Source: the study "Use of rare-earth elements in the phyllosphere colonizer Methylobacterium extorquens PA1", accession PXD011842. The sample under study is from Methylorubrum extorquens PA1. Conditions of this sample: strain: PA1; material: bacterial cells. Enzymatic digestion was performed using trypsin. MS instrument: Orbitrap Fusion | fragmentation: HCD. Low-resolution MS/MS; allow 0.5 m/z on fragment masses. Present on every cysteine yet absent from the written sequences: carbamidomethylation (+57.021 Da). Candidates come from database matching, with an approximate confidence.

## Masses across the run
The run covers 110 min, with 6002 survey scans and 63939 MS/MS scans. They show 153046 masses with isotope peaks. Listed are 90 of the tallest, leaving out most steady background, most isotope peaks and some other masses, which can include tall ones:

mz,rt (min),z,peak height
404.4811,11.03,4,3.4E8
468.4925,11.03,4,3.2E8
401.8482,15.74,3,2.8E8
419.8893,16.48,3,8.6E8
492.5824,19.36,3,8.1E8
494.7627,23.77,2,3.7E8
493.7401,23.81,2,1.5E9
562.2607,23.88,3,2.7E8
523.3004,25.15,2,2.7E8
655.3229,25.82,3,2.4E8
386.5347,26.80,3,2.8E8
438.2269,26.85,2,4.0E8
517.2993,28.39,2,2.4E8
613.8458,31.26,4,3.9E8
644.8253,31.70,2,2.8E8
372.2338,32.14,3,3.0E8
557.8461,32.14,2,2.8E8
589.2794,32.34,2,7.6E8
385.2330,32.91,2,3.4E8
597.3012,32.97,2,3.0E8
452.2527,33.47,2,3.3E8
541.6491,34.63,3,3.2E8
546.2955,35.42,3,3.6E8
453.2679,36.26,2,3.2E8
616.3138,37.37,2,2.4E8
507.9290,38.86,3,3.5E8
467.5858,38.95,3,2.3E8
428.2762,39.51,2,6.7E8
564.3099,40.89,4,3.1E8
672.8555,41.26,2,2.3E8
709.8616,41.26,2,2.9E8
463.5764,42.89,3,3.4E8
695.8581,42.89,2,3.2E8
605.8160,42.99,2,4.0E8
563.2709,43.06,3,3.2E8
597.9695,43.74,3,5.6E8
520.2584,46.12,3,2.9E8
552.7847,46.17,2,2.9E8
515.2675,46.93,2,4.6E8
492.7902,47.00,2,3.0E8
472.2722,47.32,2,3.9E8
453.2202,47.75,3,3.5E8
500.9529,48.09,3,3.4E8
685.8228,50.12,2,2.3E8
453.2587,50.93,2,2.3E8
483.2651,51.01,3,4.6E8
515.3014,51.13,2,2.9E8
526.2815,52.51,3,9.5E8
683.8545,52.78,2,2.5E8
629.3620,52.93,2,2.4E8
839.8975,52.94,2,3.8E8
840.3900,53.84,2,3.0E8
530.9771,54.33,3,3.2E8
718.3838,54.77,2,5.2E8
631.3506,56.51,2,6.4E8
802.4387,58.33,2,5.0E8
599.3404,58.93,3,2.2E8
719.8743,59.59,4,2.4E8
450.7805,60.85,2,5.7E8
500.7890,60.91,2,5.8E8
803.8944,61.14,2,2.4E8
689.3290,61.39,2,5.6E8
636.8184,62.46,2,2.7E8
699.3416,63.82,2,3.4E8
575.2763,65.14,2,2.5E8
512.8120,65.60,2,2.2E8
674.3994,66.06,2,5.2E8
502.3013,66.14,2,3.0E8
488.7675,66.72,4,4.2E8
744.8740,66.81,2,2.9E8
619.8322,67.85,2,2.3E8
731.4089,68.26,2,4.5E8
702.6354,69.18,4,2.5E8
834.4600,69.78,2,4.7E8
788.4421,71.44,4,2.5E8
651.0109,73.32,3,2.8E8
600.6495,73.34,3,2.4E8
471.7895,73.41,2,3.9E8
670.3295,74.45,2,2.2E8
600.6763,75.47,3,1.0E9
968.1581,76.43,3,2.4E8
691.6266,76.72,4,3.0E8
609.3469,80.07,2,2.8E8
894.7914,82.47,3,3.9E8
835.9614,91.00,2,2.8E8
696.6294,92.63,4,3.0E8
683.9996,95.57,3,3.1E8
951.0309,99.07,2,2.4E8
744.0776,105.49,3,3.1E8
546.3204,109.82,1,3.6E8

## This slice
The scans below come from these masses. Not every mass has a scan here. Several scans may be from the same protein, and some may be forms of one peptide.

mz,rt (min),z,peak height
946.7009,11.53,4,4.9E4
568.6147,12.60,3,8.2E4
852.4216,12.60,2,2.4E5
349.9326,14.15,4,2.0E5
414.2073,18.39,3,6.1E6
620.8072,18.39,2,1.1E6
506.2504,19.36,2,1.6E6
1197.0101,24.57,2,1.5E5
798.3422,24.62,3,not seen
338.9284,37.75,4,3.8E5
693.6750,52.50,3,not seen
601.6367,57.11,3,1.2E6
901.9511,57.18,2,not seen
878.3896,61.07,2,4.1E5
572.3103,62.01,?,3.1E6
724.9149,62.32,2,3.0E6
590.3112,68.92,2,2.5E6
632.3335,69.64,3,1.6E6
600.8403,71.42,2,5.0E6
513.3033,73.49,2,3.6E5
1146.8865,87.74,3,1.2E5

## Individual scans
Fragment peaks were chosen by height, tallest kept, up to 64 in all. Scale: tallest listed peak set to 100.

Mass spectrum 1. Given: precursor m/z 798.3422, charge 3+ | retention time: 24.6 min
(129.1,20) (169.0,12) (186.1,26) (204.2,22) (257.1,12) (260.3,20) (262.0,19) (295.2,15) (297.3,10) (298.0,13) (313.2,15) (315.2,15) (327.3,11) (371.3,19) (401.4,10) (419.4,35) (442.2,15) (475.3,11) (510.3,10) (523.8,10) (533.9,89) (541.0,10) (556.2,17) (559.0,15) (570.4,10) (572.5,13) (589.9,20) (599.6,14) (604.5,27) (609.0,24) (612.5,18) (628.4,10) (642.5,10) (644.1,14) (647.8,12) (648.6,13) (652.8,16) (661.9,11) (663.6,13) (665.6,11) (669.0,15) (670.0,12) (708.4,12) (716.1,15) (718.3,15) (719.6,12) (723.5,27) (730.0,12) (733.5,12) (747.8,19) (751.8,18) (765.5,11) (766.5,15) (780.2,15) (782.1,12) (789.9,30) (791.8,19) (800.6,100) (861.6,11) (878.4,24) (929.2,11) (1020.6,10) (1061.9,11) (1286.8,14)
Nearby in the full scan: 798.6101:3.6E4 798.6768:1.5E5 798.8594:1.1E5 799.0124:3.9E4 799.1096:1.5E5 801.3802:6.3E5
Match: QMQQMAEGQEGEGQQEGQSQGK - 0.90
Source protein: TIGR02302 family protein (TK0001_4468, A0A2N9AUZ5, Methylorubrum extorquens)
Matched peaks: 204.2: y2, 260.3: b2, 371.3: b3-NH3, 401.4: y4-H2O, 419.4: y4, 604.5: y6, 665.6: b12-H2O++, 718.3: b6, 733.5: y7, 861.6: y8

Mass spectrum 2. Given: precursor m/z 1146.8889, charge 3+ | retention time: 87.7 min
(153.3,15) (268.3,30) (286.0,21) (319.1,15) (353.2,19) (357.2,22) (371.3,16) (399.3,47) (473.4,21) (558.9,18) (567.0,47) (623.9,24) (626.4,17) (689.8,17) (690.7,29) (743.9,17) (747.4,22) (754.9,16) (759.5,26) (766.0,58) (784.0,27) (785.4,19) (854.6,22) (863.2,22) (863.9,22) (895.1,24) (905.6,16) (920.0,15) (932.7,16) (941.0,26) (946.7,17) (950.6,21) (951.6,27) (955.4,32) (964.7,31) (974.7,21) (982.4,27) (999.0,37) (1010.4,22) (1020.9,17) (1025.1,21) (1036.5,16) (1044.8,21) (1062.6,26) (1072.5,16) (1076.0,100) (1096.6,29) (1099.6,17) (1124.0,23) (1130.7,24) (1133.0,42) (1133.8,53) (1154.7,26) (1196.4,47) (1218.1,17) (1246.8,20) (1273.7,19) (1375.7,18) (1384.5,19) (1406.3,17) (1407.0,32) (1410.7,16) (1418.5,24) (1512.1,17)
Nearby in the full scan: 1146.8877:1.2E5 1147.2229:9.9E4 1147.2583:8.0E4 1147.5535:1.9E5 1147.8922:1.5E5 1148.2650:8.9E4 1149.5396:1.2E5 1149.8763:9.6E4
Match: VEGLACPPAFVTHESEIAPVAMPGTDGAWATTR - 0.90
Source protein: (S)-ureidoglycine aminohydrolase (KEC54_09920, A0AAX3WK55, Methylorubrum extorquens)
Matched peaks: 286.0: b3, 353.2: y6++, 399.3: b4, 567.0: y11++, 754.9: b14++, 766.0: y15++, 863.2: b16++, 955.4: b18++

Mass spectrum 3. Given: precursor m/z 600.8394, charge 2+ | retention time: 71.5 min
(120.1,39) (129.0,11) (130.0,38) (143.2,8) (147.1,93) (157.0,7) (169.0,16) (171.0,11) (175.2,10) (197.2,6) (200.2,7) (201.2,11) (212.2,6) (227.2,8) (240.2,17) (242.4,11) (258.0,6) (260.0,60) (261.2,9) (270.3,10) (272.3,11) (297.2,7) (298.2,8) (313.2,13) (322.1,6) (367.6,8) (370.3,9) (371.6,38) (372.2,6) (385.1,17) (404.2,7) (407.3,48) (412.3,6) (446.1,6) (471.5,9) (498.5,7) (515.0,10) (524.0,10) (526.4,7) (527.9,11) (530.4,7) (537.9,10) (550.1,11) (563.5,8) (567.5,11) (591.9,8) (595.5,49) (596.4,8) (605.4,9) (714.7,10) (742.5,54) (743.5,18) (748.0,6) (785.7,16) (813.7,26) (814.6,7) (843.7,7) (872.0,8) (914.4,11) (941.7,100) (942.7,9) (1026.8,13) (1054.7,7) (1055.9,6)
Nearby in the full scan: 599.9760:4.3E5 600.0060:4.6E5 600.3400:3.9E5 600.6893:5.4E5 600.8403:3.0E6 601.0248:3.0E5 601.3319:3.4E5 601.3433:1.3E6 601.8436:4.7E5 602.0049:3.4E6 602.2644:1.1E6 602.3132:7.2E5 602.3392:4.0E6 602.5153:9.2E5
Match: RLDPLFAQIQ - 0.99
Source protein: Pseudoazurin (KEC54_06190, A0AAX3WJW1, Methylorubrum extorquens)
Matched peaks: 120.1: immonium F, 129.0: a1 or y1-H2O, 147.1: y1, 242.4: a2, 260.0: y2, 270.3: b2, 370.3: y3-H2O, 385.1: b3, 407.3: b7++, 471.5: b8++, 527.9: b9++, 567.5: a5, 591.9: prec-H2O++, 595.5: b5, 596.4: b5 M+1, 742.5: b6, 743.5: b6 M+1, 813.7: b7, 814.6: b7 M+1, 941.7: b8, 942.7: b8 M+1, 1054.7: b9

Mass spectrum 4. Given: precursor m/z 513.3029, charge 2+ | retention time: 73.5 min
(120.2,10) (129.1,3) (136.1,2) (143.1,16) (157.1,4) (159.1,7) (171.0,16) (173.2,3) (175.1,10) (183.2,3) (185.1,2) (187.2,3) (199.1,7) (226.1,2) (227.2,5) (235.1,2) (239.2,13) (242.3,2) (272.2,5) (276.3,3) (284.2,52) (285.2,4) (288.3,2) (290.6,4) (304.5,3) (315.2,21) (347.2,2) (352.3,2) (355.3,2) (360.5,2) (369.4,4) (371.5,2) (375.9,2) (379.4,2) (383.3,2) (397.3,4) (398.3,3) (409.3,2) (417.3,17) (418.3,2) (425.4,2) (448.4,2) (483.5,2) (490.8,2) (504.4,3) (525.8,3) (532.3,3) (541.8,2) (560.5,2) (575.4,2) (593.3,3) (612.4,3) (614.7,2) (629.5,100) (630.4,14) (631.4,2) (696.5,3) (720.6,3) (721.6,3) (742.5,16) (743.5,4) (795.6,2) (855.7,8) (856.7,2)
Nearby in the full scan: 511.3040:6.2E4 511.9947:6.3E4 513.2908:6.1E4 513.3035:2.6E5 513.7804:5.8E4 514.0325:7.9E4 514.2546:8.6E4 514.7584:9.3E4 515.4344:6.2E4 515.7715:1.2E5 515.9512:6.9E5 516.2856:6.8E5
Match: GLLLPDLER - 0.99
Source protein: Crp/Fnr family transcriptional regulator (BK022_09585, A0A1S1P6Z2, Methylorubrum extorquens)
Matched peaks: 143.1: a2, 157.1: y1-H2O, 171.0: b2, 175.1: y1, 284.2: b3, 315.2: y5++, 379.4: b4-H2O, 397.3: b4, 417.3: y3, 418.3: y3 M+1, 532.3: y4, 629.5: y5, 630.4: y5 M+1, 742.5: y6, 743.5: y6 M+1, 855.7: y7, 856.7: y7 M+1

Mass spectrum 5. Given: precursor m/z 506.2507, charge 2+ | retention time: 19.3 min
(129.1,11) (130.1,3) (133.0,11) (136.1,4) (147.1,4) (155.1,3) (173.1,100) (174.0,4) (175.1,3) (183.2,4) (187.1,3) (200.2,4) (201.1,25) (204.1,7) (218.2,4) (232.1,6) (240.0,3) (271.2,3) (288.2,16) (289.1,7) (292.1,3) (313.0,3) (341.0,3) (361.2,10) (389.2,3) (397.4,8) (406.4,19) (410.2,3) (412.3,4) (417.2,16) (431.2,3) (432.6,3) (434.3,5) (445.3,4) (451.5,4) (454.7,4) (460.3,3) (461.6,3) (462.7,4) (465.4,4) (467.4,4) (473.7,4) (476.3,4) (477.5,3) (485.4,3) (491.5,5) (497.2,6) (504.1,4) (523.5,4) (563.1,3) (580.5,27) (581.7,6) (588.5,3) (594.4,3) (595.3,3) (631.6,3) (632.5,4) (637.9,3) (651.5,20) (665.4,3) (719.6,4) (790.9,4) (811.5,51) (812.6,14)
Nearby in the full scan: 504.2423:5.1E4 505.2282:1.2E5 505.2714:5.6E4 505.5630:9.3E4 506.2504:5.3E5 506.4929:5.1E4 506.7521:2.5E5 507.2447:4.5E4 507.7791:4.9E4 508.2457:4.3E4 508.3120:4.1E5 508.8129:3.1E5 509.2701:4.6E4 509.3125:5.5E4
Match: TVCAYGAAAK - 0.99
Source protein: Class I SAM-dependent methyltransferase (KEC54_04235, A0AAX3WH51, Methylorubrum extorquens)
Matched peaks: 129.1: y1-H2O, 136.1: immonium Y, 147.1: y1, 173.1: a2, 183.2: b2-H2O, 201.1: b2, 218.2: y2, 271.2: y3-H2O, 361.2: b3, 406.4: y8++, 417.2: y5, 580.5: y6, 651.5: y7, 811.5: y8, 812.6: y8 M+1

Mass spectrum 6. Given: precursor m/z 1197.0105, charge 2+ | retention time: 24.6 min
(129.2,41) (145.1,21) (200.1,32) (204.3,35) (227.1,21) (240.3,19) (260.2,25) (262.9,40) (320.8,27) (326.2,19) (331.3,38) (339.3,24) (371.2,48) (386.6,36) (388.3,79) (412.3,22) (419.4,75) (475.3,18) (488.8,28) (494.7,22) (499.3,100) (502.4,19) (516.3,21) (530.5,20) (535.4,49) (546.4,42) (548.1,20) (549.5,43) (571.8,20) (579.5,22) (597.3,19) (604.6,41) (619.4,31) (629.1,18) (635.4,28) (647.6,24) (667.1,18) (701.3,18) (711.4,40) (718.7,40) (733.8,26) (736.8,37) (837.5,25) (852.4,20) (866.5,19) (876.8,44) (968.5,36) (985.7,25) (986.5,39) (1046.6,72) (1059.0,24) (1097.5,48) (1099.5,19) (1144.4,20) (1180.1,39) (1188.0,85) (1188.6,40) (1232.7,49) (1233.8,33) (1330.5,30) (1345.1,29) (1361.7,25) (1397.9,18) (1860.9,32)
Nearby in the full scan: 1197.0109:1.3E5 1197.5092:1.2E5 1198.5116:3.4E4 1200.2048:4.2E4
Same neutral mass as scan 1, at another charge and at about the same time. The peaks in common include scan 1's b2, y2, y4 and y6.
Match: QMQQMAEGQEGEGQQEGQSQGK - 0.99
Source protein: TIGR02302 family protein (TK0001_4468, A0A2N9AUZ5, Methylorubrum extorquens)
Matched peaks: 129.2: y1-H2O, 204.3: y2, 260.2: b2, 371.2: b3-NH3, 388.3: b3, 419.4: y4, 499.3: b4-NH3, 516.3: b4, 579.5: y11-H2O++, 604.6: y6, 619.4: a5, 647.6: b5, 701.3: b6-NH3, 1046.6: y10, 1144.4: b10-NH3, 1188.0: prec-H2O++, 1232.7: y12, 1233.8: y12 M+1, 1361.7: y13, 1860.9: y18-NH3

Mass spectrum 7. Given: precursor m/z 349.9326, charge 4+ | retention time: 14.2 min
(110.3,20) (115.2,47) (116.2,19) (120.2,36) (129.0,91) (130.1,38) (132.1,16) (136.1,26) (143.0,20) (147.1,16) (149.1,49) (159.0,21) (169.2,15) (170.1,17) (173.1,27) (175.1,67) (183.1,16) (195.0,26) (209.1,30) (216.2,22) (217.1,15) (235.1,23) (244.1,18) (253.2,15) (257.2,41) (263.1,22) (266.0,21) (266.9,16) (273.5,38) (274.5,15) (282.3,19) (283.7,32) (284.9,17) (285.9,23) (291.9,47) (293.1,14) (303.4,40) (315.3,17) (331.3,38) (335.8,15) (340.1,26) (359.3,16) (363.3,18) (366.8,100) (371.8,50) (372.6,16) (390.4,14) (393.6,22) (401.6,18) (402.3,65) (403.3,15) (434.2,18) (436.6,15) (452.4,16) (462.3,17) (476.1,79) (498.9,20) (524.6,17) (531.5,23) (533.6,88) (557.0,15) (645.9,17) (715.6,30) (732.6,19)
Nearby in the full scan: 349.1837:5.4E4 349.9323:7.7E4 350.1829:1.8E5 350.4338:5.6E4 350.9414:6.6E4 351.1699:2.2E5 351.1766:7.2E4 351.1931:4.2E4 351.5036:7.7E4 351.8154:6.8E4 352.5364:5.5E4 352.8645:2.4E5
Match: AAAAHGWSNEVKR - 0.99
Source protein: DUF2059 domain-containing protein (KEC54_11435, A0A2N9ATA8, Methylorubrum extorquens)
Matched peaks: 110.3: immonium H, 115.2: a2, 143.0: b2, 175.1: y1, 303.4: y2, 366.8: y6++, 371.8: y9+++, 402.3: y3, 403.3: y3 M+1, 531.5: y4, 557.0: y9++, 732.6: y6

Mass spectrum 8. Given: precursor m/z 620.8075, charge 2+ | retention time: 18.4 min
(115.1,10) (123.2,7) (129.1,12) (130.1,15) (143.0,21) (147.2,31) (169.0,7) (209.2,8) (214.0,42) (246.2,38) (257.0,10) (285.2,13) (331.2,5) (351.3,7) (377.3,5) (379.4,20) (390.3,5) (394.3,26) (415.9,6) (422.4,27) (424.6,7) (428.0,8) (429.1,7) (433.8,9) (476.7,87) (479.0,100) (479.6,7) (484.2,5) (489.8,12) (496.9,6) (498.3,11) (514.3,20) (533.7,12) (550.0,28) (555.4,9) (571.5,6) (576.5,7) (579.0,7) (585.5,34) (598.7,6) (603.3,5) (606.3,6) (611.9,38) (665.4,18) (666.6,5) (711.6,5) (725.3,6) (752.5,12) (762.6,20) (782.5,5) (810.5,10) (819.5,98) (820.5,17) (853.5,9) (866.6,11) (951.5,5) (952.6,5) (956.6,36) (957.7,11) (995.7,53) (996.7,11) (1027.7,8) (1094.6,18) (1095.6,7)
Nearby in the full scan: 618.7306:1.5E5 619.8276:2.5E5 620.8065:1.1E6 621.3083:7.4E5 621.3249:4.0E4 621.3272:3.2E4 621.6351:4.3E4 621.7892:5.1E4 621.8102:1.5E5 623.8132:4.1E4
Compared with scan 7, the neutral mass is about 156.10 Da lighter. Recurring here: that scan's b2. Moved by the same mass, divided by the ion's charge: that scan's y2 to 147.2 (y1 here), y3 to 246.2 (y2 here), y6 to 576.5 (y5 here), y9++ to 479.0 (y8++ here).
Match: AAAAHGWSNEVK - 0.99
Source protein: DUF2059 domain-containing protein (KEC54_11435, A0A2N9ATA8, Methylorubrum extorquens)
Matched peaks: 115.1: a2, 129.1: y1-H2O, 130.1: y1-NH3, 143.0: b2, 147.2: y1, 214.0: b3, 246.2: y2, 285.2: b4, 394.3: a5, 422.4: b5, 433.8: b9++, 479.0: y8++, 498.3: b10++, 514.3: y9++, 550.0: y10++, 576.5: y5, 585.5: y11++, 611.9: prec-H2O++, 665.4: b7, 666.6: b7 M+1, 752.5: b8, 762.6: y6, 819.5: y7, 820.5: y7 M+1, 866.6: b9, 956.6: y8, 957.7: y8 M+1, 995.7: b10, 996.7: b10 M+1, 1027.7: y9, 1094.6: b11, 1095.6: b11 M+1

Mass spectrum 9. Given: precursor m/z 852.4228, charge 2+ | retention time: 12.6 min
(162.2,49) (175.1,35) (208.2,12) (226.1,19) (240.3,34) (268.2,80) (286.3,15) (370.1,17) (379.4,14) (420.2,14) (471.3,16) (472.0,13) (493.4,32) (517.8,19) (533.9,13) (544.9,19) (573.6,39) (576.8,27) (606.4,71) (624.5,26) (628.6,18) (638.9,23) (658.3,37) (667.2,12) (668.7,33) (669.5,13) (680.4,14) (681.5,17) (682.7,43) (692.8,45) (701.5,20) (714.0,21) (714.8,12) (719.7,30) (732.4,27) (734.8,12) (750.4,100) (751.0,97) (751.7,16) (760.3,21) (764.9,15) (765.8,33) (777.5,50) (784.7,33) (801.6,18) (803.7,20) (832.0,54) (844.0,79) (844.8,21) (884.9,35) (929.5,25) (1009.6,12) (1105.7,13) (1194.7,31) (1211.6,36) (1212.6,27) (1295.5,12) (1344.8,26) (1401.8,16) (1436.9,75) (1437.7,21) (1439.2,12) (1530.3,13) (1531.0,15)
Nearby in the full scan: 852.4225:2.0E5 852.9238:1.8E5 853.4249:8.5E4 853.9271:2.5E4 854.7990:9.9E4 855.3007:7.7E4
Match: [Gln->pyro-Glu]-QRPQPGQQQGQQGQR - 0.99
Source protein: TIGR02302 family protein (TK0001_4468, A0A2N9AUZ5, Methylorubrum extorquens)
Matched peaks: 175.1: y1, 240.3: a2, 268.2: b2, 286.3: y2-NH3, 471.3: y4-NH3, 493.4: b4, 544.9: b10++, 606.4: y11++, 701.5: b13++, 765.8: b14++, 801.6: y7, 929.5: y8, 1211.6: y11, 1212.6: y11 M+1, 1344.8: b12, 1401.8: b13, 1436.9: y13

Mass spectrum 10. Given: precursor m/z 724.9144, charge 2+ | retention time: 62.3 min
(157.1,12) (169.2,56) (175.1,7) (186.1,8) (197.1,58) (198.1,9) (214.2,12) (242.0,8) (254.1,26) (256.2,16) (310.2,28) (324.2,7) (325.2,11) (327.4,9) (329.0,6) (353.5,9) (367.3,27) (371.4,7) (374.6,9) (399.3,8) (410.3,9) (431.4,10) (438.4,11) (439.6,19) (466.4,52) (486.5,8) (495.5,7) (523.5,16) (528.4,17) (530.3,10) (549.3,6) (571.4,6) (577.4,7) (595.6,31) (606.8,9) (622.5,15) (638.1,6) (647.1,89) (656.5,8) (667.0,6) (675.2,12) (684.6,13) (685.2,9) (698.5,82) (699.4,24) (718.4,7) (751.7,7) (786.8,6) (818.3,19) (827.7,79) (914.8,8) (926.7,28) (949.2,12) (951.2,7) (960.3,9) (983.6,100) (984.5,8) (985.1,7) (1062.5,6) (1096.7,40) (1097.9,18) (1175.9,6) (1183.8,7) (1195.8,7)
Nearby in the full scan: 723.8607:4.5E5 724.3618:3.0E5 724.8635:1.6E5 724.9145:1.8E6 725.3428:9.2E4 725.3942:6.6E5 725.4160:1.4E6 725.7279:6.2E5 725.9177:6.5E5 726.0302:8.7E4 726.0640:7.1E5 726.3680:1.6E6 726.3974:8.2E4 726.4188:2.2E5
Match: GVPVLGVEPAANVAR - 0.99
Source protein: Class I SAM-dependent methyltransferase (KEC54_04235, A0AAX3WH51, Methylorubrum extorquens)
Matched peaks: 157.1: b2, 175.1: y1, 254.1: b3, 325.2: a4, 327.4: y3-H2O, 353.5: b4, 438.4: a5, 466.4: b5, 495.5: a6, 523.5: b6, 530.3: y5, 622.5: b7, 647.1: y13++, 698.5: y7, 699.4: y7 M+1, 751.7: b8, 827.7: y8, 926.7: y9, 983.6: y10, 984.5: y10 M+1, 1096.7: y11, 1097.9: y11 M+1, 1175.9: a13, 1195.8: y12

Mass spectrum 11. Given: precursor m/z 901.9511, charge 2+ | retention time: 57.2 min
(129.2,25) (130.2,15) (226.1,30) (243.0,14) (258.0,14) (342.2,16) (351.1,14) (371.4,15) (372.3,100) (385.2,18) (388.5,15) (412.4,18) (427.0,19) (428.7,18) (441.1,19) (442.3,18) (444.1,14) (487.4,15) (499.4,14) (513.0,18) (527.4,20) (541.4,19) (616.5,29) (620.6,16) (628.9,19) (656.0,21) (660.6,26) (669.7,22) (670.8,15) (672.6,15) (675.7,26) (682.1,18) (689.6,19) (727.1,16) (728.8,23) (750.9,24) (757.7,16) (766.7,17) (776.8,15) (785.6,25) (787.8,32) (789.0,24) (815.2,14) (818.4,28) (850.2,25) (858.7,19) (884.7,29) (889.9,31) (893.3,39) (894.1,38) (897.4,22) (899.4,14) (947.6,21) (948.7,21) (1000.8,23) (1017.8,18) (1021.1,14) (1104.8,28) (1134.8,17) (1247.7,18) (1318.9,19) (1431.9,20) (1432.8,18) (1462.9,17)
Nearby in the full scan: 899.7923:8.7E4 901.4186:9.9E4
Match: APMAGVMQQMGLTDPKK - 0.98
Source protein: DUF2059 domain-containing protein (KEC54_11435, A0A2N9ATA8, Methylorubrum extorquens)
Matched peaks: 129.2: y1-H2O, 371.4: b4, 372.3: y3, 487.4: y4, 499.4: a6, 527.4: b6, 818.4: y15++, 889.9: y8, 893.3: prec-H2O++, 1017.8: y9, 1431.9: b14

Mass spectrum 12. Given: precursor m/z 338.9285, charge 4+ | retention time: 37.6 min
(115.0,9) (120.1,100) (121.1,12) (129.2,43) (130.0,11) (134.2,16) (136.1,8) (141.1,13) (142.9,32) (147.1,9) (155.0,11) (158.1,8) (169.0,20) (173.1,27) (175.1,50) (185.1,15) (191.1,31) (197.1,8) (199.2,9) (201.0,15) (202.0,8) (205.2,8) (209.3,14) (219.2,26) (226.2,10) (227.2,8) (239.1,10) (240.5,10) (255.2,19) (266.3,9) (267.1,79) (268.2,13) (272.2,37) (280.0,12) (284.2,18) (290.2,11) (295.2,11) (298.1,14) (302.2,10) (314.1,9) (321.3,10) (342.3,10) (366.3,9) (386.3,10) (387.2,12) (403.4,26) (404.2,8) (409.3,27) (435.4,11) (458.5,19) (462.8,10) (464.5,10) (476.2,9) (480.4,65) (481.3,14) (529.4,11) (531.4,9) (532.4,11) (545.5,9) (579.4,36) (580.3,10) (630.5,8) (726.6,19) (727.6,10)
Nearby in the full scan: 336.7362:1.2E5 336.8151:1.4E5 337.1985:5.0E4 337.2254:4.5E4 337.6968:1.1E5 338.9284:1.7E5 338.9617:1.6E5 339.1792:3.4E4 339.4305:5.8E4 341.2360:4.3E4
Match: unassigned

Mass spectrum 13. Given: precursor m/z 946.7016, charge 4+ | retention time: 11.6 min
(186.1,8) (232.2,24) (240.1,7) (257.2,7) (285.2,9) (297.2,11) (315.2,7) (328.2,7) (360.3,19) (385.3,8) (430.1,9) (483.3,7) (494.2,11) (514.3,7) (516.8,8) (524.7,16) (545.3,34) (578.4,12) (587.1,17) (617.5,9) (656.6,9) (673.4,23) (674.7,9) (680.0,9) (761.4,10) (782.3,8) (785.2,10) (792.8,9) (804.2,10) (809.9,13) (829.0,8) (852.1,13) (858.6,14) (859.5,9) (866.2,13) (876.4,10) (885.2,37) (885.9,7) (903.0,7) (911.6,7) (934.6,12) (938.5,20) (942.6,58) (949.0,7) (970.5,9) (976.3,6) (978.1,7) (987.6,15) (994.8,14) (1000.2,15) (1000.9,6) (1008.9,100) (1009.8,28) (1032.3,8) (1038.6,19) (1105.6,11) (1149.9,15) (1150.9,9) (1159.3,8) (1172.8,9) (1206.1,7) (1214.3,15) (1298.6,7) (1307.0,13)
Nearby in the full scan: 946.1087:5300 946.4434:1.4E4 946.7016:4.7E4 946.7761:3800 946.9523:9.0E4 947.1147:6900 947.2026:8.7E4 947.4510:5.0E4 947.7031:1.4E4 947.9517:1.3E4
Match: QRPQPGQQQGQQGQRGQQPGQQGEGQEGQQGQQGR - 0.99
Source protein: TIGR02302 family protein (TK0001_4468, A0A2N9AUZ5, Methylorubrum extorquens)
Matched peaks: 232.2: y2, 257.2: a2, 285.2: b2, 360.3: y3, 494.2: y9++, 545.3: y5, 587.1: y11++, 617.5: b11++, 673.4: y6, 680.0: y13++, 852.1: b15++, 858.6: y8, 859.5: y8 M+1, 885.2: y17++, 942.6: prec-H2O++++, 949.0: y18++, 970.5: y9-NH3, 987.6: y9, 1008.9: b18++, 1105.6: b10, 1149.9: b21++, 1307.0: b24++

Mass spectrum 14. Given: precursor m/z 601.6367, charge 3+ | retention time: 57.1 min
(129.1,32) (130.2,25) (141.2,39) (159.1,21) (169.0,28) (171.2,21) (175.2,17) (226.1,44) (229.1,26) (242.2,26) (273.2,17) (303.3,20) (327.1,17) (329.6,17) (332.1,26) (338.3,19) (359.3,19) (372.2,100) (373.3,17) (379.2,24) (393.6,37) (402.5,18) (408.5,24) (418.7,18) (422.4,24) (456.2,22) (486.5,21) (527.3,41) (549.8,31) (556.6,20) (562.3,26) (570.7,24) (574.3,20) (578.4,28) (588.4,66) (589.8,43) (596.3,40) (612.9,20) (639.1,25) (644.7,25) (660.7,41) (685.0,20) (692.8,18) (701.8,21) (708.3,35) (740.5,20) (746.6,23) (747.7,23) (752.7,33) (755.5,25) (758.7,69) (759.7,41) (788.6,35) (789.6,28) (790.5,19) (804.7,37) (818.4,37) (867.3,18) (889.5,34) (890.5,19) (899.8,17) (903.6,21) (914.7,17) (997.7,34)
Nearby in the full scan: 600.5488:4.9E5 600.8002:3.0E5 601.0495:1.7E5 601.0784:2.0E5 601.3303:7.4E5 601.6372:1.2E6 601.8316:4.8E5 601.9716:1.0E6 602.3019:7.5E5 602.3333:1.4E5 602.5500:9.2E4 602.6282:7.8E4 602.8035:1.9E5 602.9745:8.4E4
The same neutral mass as scan 11, at another charge and at about the same time. Recurring here: that scan's b6, y3, y8 and y15++.
Match: APMAGVMQQMGLTDPKK - 0.99
Source protein: DUF2059 domain-containing protein (KEC54_11435, A0A2N9ATA8, Methylorubrum extorquens)
Matched peaks: 129.1: y1-H2O, 141.2: a2, 169.0: b2, 372.2: y3, 373.3: y3 M+1, 393.6: b8++, 527.3: b6, 588.4: y5, 639.1: y11++, 740.5: y7-H2O, 752.7: y14++, 818.4: y15++, 889.5: y8, 890.5: y8 M+1

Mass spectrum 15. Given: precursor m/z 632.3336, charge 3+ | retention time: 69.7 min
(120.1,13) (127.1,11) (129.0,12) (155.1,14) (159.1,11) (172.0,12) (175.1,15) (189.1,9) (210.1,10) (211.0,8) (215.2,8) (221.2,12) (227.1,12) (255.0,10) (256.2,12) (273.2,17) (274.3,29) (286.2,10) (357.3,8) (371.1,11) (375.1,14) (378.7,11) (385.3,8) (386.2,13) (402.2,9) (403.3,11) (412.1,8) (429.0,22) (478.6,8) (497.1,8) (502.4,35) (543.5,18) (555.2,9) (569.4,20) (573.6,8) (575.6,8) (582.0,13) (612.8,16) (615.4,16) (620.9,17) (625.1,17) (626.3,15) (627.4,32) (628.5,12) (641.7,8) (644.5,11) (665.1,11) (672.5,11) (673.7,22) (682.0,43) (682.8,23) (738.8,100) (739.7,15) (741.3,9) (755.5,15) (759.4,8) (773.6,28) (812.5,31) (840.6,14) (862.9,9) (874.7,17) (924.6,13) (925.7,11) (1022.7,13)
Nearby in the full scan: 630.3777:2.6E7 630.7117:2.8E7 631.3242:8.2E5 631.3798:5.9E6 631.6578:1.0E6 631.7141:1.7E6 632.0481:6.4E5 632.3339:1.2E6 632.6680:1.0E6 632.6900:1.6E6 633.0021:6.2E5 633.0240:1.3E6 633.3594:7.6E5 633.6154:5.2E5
Match: GNTFLNYCGIKPELIR - 0.99
Source protein: Class I SAM-dependent methyltransferase (KEC54_04235, A0AAX3WH51, Methylorubrum extorquens)
Matched peaks: 120.1: immonium F, 155.1: b2-NH3, 172.0: b2, 175.1: y1, 273.2: b3, 402.2: b4-H2O, 403.3: b4-NH3, 543.5: y9++, 575.6: y14+++, 625.1: y10++, 627.4: y5, 628.5: y5 M+1, 682.0: y11++, 738.8: y12++, 755.5: y6

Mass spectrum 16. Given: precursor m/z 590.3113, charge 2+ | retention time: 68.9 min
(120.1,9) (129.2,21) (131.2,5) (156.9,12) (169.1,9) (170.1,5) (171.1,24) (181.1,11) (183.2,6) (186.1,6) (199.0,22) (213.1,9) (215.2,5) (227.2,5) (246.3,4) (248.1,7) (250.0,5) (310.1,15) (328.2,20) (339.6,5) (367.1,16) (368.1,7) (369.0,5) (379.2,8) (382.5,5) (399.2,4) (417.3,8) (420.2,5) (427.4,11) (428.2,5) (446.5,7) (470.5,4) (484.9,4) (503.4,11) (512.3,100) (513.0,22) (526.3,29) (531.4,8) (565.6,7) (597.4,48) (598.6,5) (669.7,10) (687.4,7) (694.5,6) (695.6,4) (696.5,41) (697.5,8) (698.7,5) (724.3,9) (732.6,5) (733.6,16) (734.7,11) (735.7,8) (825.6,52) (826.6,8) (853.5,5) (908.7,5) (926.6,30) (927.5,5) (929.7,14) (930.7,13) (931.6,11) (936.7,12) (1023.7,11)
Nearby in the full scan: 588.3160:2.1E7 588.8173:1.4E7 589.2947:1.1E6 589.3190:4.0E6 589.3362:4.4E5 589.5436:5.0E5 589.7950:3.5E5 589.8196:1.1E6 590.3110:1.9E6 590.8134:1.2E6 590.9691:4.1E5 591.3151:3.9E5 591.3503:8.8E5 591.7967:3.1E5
Match: GVPTEVAFFGR - 0.99
Source protein: Class I SAM-dependent methyltransferase (KEC54_04235, A0AAX3WH51, Methylorubrum extorquens)
Matched peaks: 120.1: immonium F, 129.2: a2, 215.2: y2-NH3, 379.2: y3, 512.3: y9++, 526.3: y4, 597.4: y5, 598.6: y5 M+1, 696.5: y6, 697.5: y6 M+1, 825.6: y7, 826.6: y7 M+1, 908.7: y8-H2O, 926.6: y8, 927.5: y8 M+1, 1023.7: y9

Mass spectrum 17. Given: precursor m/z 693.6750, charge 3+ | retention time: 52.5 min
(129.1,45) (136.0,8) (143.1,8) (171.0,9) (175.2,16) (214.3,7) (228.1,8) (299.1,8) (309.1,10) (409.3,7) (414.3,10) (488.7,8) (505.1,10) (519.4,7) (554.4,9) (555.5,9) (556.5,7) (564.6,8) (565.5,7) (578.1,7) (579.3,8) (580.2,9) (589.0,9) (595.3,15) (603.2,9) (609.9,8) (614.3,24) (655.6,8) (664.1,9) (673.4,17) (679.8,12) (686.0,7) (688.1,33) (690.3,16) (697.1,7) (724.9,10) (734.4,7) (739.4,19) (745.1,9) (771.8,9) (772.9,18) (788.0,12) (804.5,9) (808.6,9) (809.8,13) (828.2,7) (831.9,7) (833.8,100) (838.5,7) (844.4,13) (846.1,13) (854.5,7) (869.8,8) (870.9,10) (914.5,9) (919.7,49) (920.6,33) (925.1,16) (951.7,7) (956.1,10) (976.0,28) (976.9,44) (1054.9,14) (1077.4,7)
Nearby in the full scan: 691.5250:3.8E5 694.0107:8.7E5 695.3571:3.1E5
Match: KLGDPSRPQEELDYFER - 0.90
Source protein: TIGR02302 family protein (TK0001_4468, A0A2N9AUZ5, Methylorubrum extorquens)
Matched peaks: 136.0: immonium Y, 175.2: y1, 214.3: a2, 299.1: b3, 414.3: b4, 580.2: b6-H2O, 614.3: y4, 833.8: y13++, 919.7: y15++, 976.0: y16++

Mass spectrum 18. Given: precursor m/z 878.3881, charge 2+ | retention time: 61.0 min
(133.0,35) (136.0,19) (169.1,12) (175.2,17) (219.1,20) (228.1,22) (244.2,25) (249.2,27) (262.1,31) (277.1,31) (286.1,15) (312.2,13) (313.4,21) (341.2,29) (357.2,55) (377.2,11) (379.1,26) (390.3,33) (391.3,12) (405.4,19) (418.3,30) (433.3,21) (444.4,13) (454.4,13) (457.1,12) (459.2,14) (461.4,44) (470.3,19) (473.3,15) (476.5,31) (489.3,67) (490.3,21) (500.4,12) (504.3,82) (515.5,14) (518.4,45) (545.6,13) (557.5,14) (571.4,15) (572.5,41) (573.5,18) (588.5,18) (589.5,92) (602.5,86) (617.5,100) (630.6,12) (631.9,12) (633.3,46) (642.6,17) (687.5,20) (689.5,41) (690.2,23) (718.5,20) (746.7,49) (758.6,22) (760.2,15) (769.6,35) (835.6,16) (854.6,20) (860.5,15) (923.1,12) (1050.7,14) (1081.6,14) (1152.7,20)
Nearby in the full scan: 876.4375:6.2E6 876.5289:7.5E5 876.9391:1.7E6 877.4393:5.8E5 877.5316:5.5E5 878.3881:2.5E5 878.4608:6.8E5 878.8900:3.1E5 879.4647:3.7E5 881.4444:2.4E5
Match: AFCPQACYAGGPGPFR - 0.99
Source protein: (S)-ureidoglycine aminohydrolase (KEC54_09920, A0AAX3WK55, Methylorubrum extorquens)
Matched peaks: 136.0: immonium Y, 175.2: y1, 219.1: b2, 379.1: b3, 461.4: y9++, 476.5: y4 or b4, 630.6: y6, 687.5: y7, 689.5: y13++, 758.6: y8, 769.6: y14++, 835.6: b7, 1081.6: y10, 1152.7: y11

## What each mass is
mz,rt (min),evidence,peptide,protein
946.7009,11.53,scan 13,QRPQPGQQQGQQGQRGQQPGQQGEGQEGQQGQQGR,TIGR02302 family protein (A0A2N9AUZ5)
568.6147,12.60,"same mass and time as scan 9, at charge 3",[Gln->pyro-Glu]-QRPQPGQQQGQQGQR,TIGR02302 family protein (A0A2N9AUZ5)
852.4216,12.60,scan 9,[Gln->pyro-Glu]-QRPQPGQQQGQQGQR,TIGR02302 family protein (A0A2N9AUZ5)
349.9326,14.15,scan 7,AAAAHGWSNEVKR,DUF2059 domain-containing protein (A0A2N9ATA8)
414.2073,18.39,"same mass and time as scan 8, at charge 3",AAAAHGWSNEVK,DUF2059 domain-containing protein (A0A2N9ATA8)
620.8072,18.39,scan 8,AAAAHGWSNEVK,DUF2059 domain-containing protein (A0A2N9ATA8)
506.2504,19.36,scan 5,TVCAYGAAAK,Class I SAM-dependent methyltransferase (A0AAX3WH51)
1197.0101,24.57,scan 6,QMQQMAEGQEGEGQQEGQSQGK,TIGR02302 family protein (A0A2N9AUZ5)
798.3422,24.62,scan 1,QMQQMAEGQEGEGQQEGQSQGK,TIGR02302 family protein (A0A2N9AUZ5)
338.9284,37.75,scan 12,not assigned,-
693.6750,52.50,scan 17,KLGDPSRPQEELDYFER,TIGR02302 family protein (A0A2N9AUZ5)
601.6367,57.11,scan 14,APMAGVMQQMGLTDPKK,DUF2059 domain-containing protein (A0A2N9ATA8)
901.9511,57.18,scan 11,APMAGVMQQMGLTDPKK,DUF2059 domain-containing protein (A0A2N9ATA8)
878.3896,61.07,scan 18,AFCPQACYAGGPGPFR,(S)-ureidoglycine aminohydrolase (A0AAX3WK55)
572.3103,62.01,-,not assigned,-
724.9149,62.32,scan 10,GVPVLGVEPAANVAR,Class I SAM-dependent methyltransferase (A0AAX3WH51)
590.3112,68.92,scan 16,GVPTEVAFFGR,Class I SAM-dependent methyltransferase (A0AAX3WH51)
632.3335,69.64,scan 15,GNTFLNYCGIKPELIR,Class I SAM-dependent methyltransferase (A0AAX3WH51)
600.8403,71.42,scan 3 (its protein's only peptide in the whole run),RLDPLFAQIQ,Pseudoazurin (A0AAX3WJW1) (rests on one peptide)
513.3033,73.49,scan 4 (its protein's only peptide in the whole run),GLLLPDLER,Crp/Fnr family transcriptional regulator (A0A1S1P6Z2) (rests on one peptide)
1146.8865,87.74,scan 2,VEGLACPPAFVTHESEIAPVAMPGTDGAWATTR,(S)-ureidoglycine aminohydrolase (A0AAX3WK55)

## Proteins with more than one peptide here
- Scans 1, 6, 9, 13 and 17: 4 peptides of TIGR02302 family protein (TK0001_4468, A0A2N9AUZ5, Methylorubrum extorquens). These scans cover residues 686-720, 819-840 and 889-905 of its 910 residues.
- Scans 2 and 18: 2 peptides of (S)-ureidoglycine aminohydrolase (KEC54_09920, A0AAX3WK55, Methylorubrum extorquens). These scans cover residues 148-180 and 244-259 of its 279 residues.
- Scans 5, 10, 15 and 16: 4 peptides of Class I SAM-dependent methyltransferase (KEC54_04235, A0AAX3WH51, Methylorubrum extorquens). These scans cover residues 121-135, 141-151 and 314-339 of its 409 residues.
- Scans 7, 8, 11 and 14: 3 peptides of DUF2059 domain-containing protein (KEC54_11435, A0A2N9ATA8, Methylorubrum extorquens). These scans cover residues 70-86 and 171-183 of its 184 residues.